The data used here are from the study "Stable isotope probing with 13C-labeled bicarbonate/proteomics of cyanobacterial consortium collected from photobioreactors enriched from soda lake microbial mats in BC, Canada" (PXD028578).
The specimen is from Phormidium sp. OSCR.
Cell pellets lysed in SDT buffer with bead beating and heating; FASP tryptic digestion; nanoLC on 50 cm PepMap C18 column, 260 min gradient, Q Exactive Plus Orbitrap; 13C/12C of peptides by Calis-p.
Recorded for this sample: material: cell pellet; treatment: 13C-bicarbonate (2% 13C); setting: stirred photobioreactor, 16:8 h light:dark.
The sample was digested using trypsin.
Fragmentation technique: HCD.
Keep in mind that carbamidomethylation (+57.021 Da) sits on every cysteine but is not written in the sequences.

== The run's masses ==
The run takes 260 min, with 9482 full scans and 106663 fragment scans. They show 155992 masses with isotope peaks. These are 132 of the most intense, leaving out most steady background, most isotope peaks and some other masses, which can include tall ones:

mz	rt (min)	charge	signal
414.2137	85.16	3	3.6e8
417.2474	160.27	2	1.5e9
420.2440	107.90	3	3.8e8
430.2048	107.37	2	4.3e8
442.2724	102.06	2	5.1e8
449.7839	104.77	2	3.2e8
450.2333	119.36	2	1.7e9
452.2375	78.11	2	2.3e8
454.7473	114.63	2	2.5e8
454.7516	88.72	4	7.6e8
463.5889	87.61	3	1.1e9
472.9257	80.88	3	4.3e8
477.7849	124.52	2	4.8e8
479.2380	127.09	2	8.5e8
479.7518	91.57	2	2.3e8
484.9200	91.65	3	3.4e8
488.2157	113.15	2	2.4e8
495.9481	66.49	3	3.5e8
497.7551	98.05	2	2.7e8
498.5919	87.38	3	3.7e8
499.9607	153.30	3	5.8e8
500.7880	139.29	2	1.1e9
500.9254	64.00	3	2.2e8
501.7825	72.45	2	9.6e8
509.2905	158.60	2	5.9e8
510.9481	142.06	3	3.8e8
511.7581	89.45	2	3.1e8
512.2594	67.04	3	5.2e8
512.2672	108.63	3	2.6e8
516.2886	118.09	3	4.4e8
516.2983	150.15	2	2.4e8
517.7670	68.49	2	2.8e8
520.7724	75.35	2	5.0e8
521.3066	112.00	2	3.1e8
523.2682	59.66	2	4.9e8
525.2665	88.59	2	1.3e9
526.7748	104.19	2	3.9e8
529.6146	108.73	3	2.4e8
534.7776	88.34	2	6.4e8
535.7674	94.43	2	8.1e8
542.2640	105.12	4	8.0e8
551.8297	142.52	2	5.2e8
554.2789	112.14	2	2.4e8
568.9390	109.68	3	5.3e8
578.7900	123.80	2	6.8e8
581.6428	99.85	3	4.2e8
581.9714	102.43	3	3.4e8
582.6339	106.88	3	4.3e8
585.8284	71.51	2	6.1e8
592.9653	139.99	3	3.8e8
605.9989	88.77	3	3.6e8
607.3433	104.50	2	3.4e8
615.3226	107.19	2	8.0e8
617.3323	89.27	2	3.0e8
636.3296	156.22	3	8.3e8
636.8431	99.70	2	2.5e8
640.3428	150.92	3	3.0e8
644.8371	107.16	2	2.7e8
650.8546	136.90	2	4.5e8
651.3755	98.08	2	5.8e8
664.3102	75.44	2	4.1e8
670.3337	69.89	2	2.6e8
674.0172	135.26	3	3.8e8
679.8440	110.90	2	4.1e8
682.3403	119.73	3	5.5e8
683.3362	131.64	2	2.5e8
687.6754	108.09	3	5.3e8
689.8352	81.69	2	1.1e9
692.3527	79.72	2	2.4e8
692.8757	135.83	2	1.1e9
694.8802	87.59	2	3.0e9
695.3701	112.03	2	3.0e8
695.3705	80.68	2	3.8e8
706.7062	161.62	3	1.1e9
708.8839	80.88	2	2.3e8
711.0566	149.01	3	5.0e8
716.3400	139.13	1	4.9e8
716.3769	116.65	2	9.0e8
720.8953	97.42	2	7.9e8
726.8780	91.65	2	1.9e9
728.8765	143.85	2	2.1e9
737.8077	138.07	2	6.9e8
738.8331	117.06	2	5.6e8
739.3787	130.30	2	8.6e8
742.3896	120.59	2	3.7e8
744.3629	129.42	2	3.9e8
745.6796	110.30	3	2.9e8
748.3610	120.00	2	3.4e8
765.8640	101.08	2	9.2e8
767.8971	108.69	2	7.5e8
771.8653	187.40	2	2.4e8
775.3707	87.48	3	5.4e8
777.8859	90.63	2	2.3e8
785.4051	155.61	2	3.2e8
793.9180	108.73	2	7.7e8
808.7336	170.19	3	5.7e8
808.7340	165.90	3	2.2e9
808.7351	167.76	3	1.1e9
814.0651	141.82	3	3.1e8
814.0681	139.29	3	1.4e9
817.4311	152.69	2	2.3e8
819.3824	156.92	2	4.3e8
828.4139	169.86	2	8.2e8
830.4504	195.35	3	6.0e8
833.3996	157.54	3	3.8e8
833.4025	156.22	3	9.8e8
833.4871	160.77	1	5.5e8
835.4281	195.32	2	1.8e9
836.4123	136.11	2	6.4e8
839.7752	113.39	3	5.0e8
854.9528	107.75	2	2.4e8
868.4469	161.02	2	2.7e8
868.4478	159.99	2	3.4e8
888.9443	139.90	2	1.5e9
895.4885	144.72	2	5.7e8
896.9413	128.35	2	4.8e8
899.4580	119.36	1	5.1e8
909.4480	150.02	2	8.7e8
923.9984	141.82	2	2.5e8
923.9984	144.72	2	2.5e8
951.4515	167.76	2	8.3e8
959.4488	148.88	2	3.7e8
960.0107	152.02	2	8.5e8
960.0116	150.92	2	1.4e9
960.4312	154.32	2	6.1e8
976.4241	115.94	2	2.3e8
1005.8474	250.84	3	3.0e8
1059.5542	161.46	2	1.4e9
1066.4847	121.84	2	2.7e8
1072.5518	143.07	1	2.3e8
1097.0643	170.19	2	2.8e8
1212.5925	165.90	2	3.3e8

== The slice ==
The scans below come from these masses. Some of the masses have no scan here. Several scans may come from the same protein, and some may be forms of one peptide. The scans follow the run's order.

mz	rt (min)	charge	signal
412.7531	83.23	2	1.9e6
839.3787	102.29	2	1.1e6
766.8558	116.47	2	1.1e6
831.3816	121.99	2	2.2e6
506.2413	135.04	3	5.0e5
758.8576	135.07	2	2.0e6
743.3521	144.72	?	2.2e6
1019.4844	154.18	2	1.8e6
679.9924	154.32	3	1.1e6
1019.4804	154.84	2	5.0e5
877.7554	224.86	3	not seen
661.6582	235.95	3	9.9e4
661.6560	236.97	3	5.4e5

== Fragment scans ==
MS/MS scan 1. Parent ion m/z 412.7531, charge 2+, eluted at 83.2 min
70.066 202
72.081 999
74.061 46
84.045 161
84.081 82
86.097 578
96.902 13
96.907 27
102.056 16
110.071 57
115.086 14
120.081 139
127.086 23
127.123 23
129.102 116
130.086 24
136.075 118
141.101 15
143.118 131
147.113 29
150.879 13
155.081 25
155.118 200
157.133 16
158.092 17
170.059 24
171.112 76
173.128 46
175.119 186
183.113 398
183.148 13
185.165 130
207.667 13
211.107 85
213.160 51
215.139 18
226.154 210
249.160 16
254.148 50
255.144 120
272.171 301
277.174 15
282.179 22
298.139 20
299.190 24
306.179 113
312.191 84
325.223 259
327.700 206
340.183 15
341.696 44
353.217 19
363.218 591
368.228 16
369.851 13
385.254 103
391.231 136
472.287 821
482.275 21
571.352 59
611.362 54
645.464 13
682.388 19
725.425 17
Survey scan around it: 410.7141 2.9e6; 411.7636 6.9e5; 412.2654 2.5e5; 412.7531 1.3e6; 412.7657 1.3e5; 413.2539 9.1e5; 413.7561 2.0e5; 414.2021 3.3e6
Possible peptides: no reliable match

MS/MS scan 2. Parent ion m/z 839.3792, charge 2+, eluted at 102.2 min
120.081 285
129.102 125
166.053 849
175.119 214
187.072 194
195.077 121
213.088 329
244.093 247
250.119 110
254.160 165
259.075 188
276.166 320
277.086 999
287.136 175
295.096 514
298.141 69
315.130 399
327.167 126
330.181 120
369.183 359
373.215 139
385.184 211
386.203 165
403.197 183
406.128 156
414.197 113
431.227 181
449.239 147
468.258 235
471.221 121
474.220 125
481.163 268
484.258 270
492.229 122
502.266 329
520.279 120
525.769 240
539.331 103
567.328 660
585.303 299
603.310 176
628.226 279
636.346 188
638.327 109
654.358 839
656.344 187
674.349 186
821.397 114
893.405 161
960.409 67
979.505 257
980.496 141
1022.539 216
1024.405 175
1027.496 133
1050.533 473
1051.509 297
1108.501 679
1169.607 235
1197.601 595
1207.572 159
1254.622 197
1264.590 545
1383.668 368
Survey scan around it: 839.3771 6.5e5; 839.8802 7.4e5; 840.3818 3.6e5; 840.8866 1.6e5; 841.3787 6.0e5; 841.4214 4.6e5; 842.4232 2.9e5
Possible peptides:
  RPDVVSPGGNAFGEEM(+15.99) [99%]
Fragment ions: 120.081 -> Imm-F, 166.053 -> y(1)+, 187.072 -> internal GE, 213.088 -> internal PD, 254.160 -> b(2)+, 277.086 -> y(2)-H2O+, 295.096 -> y(2)+, 369.183 -> b(3)+, 406.128 -> y(3)-H2O+, 468.258 -> b(4)+, 481.163 -> y(4)+, 525.769 -> b(11)++, 539.331 -> a(5)+, 567.328 -> b(5)+, 628.226 -> y(5)+, 636.346 -> b(6)-H2O+, 654.358 -> b(6)+, 960.409 -> y(10)-CH4SO+, 979.505 -> b(10)+, 1022.539 -> a(11)+, 1024.405 -> y(10)+, 1050.533 -> b(11)+, 1169.607 -> a(12)+, 1197.601 -> b(12)+, 1254.622 -> b(13)+, 1383.668 -> b(14)+

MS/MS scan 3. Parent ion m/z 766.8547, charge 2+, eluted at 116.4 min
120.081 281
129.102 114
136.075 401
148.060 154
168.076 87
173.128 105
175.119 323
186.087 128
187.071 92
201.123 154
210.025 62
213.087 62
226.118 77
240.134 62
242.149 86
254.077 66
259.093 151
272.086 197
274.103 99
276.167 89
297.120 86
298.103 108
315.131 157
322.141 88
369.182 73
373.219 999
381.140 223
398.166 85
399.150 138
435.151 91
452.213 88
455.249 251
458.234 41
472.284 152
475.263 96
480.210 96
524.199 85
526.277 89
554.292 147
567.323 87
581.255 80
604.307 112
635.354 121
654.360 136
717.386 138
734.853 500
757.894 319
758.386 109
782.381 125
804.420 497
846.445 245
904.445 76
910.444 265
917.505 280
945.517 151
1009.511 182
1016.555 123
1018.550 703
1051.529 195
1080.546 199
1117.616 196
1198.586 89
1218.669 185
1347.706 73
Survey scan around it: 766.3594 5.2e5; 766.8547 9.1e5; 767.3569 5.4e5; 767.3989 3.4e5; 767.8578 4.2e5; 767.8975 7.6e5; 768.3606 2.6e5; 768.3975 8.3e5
Possible peptides:
  DSSYAVQM(+15.99)YVPTR [99%]
Fragment ions: 136.075 -> Imm-Y, 175.119 -> y(1)+, 272.086 -> b(3)-H2O+, 276.167 -> y(2)+, 322.141 -> internal SYA, 373.219 -> y(3)+, 435.151 -> b(4)-H2O+, 472.284 -> y(4)+, 524.199 -> b(5)+, 635.354 -> y(5)+, 734.853 -> precursor-CH4SO++, 782.381 -> y(6)+, 846.445 -> y(7)-CH4SO+, 910.444 -> y(7)+, 945.517 -> y(8)-CH4SO+, 1009.511 -> y(8)+, 1016.555 -> y(9)-CH4SO+, 1080.546 -> y(9)+

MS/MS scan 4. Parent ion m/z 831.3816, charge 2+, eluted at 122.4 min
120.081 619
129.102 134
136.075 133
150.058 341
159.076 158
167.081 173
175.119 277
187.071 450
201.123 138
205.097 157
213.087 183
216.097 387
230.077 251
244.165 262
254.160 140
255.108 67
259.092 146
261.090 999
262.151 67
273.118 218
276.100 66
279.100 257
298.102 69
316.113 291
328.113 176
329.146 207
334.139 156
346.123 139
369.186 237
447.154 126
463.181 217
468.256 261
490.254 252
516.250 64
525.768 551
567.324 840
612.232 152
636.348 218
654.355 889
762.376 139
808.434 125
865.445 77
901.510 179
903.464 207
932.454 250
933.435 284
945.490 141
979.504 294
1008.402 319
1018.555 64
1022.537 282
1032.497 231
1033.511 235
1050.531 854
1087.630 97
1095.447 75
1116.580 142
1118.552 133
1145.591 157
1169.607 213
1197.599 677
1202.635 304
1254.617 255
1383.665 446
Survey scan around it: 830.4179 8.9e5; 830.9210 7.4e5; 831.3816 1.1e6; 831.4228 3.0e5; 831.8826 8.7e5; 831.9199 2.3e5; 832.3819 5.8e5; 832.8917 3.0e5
Compared with scan 2, this peptide measures about 16.00 Da lighter. Recurring here: that scan's b(5)+, b(6)+, b(10)+, b(11)+, b(11)++, b(12)+, b(13)+ and b(14)+. Shifted by that mass: scan 2's y(1)+ to 150.058, y(2)+ to 279.100, y(5)+ to 612.232, y(10)+ to 1008.402.
Possible peptides:
  RPDVVSPGGNAFGEEM [99%]
Fragment ions: 120.081 -> Imm-F, 150.058 -> y(1)+, 159.076 -> internal GE-CO, 187.071 -> internal GE, 205.097 -> internal FG, 213.087 -> internal PD, 254.160 -> b(2)+, 259.092 -> internal EE, 261.090 -> y(2)-H2O+, 279.100 -> y(2)+, 298.102 -> internal GEE-H2O, 316.113 -> internal GEE, 334.139 -> internal FGE, 369.186 -> b(3)+, 447.154 -> y(4)-H2O+, 463.181 -> internal FGEE, 468.256 -> b(4)+, 490.254 -> b(10)++, 525.768 -> b(11)++, 567.324 -> b(5)+, 612.232 -> y(5)+, 636.348 -> b(6)-H2O+, 654.355 -> b(6)+, 808.434 -> b(8)+, 865.445 -> b(9)+, 979.504 -> b(10)+, 1008.402 -> y(10)+, 1022.537 -> a(11)+, 1033.511 -> b(11)-NH3+, 1050.531 -> b(11)+, 1095.447 -> y(11)+, 1169.607 -> a(12)+, 1197.599 -> b(12)+, 1254.617 -> b(13)+, 1383.665 -> b(14)+

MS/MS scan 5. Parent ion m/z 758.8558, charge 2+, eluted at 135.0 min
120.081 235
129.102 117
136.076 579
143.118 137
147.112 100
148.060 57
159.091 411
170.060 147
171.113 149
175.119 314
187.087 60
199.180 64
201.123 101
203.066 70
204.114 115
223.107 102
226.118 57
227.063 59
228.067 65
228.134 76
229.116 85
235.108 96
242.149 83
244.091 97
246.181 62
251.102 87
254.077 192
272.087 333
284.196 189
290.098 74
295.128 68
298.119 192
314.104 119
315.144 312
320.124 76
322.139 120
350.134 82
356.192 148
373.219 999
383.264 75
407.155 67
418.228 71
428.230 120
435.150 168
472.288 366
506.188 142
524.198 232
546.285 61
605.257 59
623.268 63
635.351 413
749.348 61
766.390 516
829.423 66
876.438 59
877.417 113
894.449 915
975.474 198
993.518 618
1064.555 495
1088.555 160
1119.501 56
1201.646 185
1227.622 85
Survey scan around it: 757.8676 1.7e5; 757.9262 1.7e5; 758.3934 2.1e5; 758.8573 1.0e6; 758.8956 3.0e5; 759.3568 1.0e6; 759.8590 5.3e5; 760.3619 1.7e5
Relative to scan 3, the neutral mass is about 16.00 Da lighter. Shared peaks include that scan's b(5)+, y(1)+, y(3)+, y(4)+ and y(5)+. Shifted by that mass: that scan's y(6)+ to 766.390, y(7)+ to 894.449, y(8)+ to 993.518, y(9)+ to 1064.555.
Possible peptides:
  DSSYAVQMYVPTR [99%]
Fragment ions: 136.076 -> Imm-Y, 143.118 -> internal AV-CO, 171.113 -> internal AV, 175.119 -> y(1)+, 203.066 -> b(2)+, 223.107 -> internal SY-CO, 228.134 -> internal VQ, 235.108 -> internal YA, 251.102 -> internal SY, 272.087 -> b(3)-H2O+, 290.098 -> b(3)+, 322.139 -> internal SYA, 356.192 -> y(3)-NH3+, 373.219 -> y(3)+, 435.150 -> b(4)-H2O+, 472.288 -> y(4)+, 506.188 -> b(5)-H2O+, 524.198 -> b(5)+, 605.257 -> b(6)-H2O+, 623.268 -> b(6)+, 635.351 -> y(5)+, 766.390 -> y(6)+, 876.438 -> y(7)-H2O+, 877.417 -> y(7)-NH3+, 894.449 -> y(7)+, 993.518 -> y(8)+, 1064.555 -> y(9)+, 1227.622 -> y(10)+

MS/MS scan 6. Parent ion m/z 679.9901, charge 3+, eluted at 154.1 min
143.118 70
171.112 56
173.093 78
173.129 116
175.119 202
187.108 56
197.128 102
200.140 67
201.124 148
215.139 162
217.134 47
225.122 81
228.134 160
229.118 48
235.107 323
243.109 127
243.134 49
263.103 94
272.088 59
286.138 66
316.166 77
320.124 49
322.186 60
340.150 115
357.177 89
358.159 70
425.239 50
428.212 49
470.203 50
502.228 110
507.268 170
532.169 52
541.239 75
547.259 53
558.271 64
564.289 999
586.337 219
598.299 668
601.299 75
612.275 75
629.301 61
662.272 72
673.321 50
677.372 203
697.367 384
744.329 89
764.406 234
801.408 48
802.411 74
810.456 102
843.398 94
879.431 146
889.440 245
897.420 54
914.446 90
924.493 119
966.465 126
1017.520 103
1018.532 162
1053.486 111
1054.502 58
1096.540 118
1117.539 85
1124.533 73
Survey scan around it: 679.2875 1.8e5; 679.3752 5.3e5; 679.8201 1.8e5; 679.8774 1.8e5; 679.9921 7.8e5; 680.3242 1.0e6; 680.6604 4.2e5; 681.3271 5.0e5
Possible peptides:
  AGNPFAADVAASSDSLGGQFR [99%]
Fragment ions: 143.118 -> internal VA-CO, 171.112 -> internal VA, 173.129 -> internal SL-CO, 175.119 -> y(1)+, 201.124 -> internal SL, 228.134 -> internal LGG, 243.109 -> b(3)+, 286.138 -> internal ADV, 316.166 -> internal PFA, 322.186 -> y(2)+, 357.177 -> internal AADV, 470.203 -> b(5)-NH3+, 502.228 -> internal PFAAD, 507.268 -> y(4)+, 541.239 -> b(6)-NH3+, 547.259 -> y(5)-NH3+, 558.271 -> b(6)+, 564.289 -> y(5)+, 601.299 -> internal PFAADV, 612.275 -> b(7)-NH3+, 629.301 -> b(7)+, 677.372 -> y(6)+, 744.329 -> b(8)+, 764.406 -> y(7)+, 843.398 -> b(9)+, 879.431 -> y(8)+, 914.446 -> b(10)+, 966.465 -> y(9)+, 1053.486 -> y(10)+, 1054.502 -> b(12)-H2O+, 1124.533 -> y(11)+

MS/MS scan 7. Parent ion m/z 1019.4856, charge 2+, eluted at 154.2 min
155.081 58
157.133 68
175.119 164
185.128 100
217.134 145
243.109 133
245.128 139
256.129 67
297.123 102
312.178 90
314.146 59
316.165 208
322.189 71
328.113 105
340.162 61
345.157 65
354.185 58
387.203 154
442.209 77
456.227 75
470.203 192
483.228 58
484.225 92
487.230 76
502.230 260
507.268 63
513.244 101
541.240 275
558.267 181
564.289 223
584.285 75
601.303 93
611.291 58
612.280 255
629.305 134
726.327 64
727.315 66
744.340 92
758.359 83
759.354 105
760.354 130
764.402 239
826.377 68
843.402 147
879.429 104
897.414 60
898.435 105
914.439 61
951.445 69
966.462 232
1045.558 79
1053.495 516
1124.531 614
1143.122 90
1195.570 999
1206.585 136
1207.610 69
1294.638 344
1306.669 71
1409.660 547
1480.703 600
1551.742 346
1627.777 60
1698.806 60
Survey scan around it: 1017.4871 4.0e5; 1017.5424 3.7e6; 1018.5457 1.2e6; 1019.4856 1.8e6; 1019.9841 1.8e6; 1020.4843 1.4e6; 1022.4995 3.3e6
The same neutral mass as scan 6, at another charge and at about the same time. Shared peaks include that scan's y(2)+, y(4)+, y(5)+, y(7)+, y(8)+, y(9)+, y(10)+ and y(11)+.
Possible peptides:
  AGNPFAADVAASSDSLGGQFR [99%]
Fragment ions: 175.119 -> y(1)+, 217.134 -> internal PF-CO, 243.109 -> b(3)+, 245.128 -> internal PF, 316.165 -> internal PFA, 322.189 -> y(2)+, 340.162 -> b(4)+, 387.203 -> internal PFAA, 470.203 -> b(5)-NH3+, 487.230 -> b(5)+, 502.230 -> internal PFAAD, 507.268 -> y(4)+, 541.240 -> b(6)-NH3+, 558.267 -> b(6)+, 564.289 -> y(5)+, 611.291 -> b(7)-H2O+, 612.280 -> b(7)-NH3+, 629.305 -> b(7)+, 726.327 -> b(8)-H2O+, 764.402 -> y(7)+, 826.377 -> b(9)-NH3+, 843.402 -> b(9)+, 879.429 -> y(8)+, 897.414 -> b(10)-NH3+, 898.435 -> y(18)++, 914.439 -> b(10)+, 966.462 -> y(9)+, 1053.495 -> y(10)+, 1124.531 -> y(11)+, 1195.570 -> y(12)+, 1294.638 -> y(13)+, 1409.660 -> y(14)+, 1480.703 -> y(15)+, 1551.742 -> y(16)+, 1698.806 -> y(17)+

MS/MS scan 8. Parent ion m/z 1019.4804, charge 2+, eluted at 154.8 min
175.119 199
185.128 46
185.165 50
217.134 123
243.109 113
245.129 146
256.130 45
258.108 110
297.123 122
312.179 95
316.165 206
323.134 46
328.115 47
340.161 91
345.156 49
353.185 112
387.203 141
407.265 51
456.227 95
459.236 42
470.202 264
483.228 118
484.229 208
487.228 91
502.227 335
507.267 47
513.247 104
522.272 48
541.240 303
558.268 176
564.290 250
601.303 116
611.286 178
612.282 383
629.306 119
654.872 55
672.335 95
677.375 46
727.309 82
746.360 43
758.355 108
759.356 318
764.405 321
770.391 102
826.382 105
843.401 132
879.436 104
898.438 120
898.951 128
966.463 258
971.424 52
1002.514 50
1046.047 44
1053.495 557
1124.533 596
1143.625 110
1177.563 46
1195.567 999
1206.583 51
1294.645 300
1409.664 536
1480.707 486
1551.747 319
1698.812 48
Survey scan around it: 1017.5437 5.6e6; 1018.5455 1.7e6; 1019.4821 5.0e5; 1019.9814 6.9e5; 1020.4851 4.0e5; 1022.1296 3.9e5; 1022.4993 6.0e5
The same neutral mass as scan 6, in a different charge state. The peaks in common include scan 6's y(4)+, y(5)+, y(6)+, y(7)+, y(8)+, y(9)+, y(10)+ and y(11)+.
Possible peptides:
  AGNPFAADVAASSDSLGGQFR [99%]
Fragment ions: 175.119 -> y(1)+, 217.134 -> internal PF-CO, 243.109 -> b(3)+, 245.129 -> internal PF, 258.108 -> internal AAD, 316.165 -> internal PFA, 323.134 -> b(4)-NH3+, 340.161 -> b(4)+, 387.203 -> internal PFAA, 459.236 -> a(5)+, 470.202 -> b(5)-NH3+, 487.228 -> b(5)+, 502.227 -> internal PFAAD, 507.267 -> y(4)+, 541.240 -> b(6)-NH3+, 558.268 -> b(6)+, 564.290 -> y(5)+, 601.303 -> internal PFAADV, 611.286 -> b(7)-H2O+, 612.282 -> b(7)-NH3+, 629.306 -> b(7)+, 677.375 -> y(6)+, 727.309 -> b(8)-NH3+, 764.405 -> y(7)+, 826.382 -> b(9)-NH3+, 843.401 -> b(9)+, 879.436 -> y(8)+, 898.438 -> y(18)++, 966.463 -> y(9)+, 1053.495 -> y(10)+, 1124.533 -> y(11)+, 1177.563 -> y(12)-H2O+, 1195.567 -> y(12)+, 1294.645 -> y(13)+, 1409.664 -> y(14)+, 1480.707 -> y(15)+, 1551.747 -> y(16)+, 1698.812 -> y(17)+

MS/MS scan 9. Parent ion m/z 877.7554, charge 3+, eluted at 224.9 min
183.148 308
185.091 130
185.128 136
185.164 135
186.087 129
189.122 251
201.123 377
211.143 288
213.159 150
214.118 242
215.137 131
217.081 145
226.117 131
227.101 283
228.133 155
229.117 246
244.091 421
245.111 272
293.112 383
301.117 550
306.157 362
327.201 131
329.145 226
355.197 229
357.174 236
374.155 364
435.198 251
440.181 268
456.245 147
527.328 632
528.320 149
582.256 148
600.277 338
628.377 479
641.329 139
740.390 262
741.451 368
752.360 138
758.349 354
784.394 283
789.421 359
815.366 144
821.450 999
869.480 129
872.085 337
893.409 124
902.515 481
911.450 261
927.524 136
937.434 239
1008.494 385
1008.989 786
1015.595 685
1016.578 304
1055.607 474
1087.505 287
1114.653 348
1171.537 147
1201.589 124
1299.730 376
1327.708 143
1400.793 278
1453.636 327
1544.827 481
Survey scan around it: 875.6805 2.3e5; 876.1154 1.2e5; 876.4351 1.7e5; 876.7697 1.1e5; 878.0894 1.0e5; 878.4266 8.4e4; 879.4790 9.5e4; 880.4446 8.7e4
Possible peptides: unknown

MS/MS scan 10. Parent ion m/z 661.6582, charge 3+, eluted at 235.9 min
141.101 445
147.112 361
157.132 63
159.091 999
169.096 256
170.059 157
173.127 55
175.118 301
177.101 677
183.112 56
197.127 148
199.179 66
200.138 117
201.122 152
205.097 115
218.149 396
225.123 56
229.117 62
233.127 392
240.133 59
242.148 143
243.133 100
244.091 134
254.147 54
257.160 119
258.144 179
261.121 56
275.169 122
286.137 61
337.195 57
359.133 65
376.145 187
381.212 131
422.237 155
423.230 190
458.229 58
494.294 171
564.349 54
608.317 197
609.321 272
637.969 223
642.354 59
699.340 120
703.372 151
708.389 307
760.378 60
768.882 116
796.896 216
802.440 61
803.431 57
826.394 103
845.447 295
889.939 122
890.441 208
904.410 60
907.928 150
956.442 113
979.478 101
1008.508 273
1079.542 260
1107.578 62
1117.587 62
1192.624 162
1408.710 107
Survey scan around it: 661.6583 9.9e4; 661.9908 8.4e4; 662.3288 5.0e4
Possible peptides:
  GFWGDLAEKELEWFQK [99%]
Fragment ions: 147.112 -> y(1)+, 159.091 -> Imm-W, 177.101 -> a(2)+, 205.097 -> b(2)+, 257.160 -> y(2)-H2O+, 258.144 -> y(2)-NH3+, 275.169 -> y(2)+, 286.137 -> internal GDL, 359.133 -> internal WGD, 422.237 -> y(3)+, 608.317 -> y(4)+, 796.896 -> y(13)++, 889.939 -> y(14)++, 890.441 -> y(14)++ isotope, 979.478 -> y(7)+, 1107.578 -> y(8)+

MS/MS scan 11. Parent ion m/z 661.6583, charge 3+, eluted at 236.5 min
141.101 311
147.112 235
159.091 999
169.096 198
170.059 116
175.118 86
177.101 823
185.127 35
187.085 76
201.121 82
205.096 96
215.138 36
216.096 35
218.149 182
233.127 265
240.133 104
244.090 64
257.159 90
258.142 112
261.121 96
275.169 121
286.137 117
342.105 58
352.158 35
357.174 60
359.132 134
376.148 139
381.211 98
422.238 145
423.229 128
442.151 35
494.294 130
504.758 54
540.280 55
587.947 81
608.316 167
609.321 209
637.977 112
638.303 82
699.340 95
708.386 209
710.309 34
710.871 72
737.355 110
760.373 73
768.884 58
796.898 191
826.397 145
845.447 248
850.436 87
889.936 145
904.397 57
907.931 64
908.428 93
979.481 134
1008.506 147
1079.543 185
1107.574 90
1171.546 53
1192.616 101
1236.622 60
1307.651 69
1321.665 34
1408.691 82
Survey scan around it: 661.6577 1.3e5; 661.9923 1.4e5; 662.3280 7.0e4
Same precursor as scan 10. Shared peaks include scan 10's y(1)+, y(2)+, y(3)+, y(4)+, y(7)+, y(8)+, y(13)++ and y(14)++.
Possible peptides:
  GFWGDLAEKELEWFQK [99%]
Fragment ions: 147.112 -> y(1)+, 159.091 -> Imm-W, 177.101 -> a(2)+, 185.127 -> internal LA, 187.085 -> b(2)-H2O+, 205.096 -> b(2)+, 257.159 -> y(2)-H2O+, 258.142 -> y(2)-NH3+, 275.169 -> y(2)+, 286.137 -> internal GDL, 357.174 -> internal GDLA, 359.132 -> internal WGD, 422.238 -> y(3)+, 608.316 -> y(4)+, 710.871 -> y(11)++, 737.355 -> y(5)+, 796.898 -> y(13)++, 850.436 -> y(6)+, 889.936 -> y(14)++, 979.481 -> y(7)+, 1107.574 -> y(8)+, 1236.622 -> y(9)+, 1307.651 -> y(10)+

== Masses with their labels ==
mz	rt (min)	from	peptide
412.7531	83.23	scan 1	no label
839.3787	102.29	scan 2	RPDVVSPGGNAFGEEM(+15.99)
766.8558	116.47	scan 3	DSSYAVQM(+15.99)YVPTR
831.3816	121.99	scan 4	RPDVVSPGGNAFGEEM
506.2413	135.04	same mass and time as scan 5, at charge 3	DSSYAVQMYVPTR
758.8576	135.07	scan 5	DSSYAVQMYVPTR
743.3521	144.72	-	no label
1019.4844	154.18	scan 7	AGNPFAADVAASSDSLGGQFR
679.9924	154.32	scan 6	AGNPFAADVAASSDSLGGQFR
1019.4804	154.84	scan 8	AGNPFAADVAASSDSLGGQFR
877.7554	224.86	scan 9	no label
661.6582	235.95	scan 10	GFWGDLAEKELEWFQK
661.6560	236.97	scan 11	GFWGDLAEKELEWFQK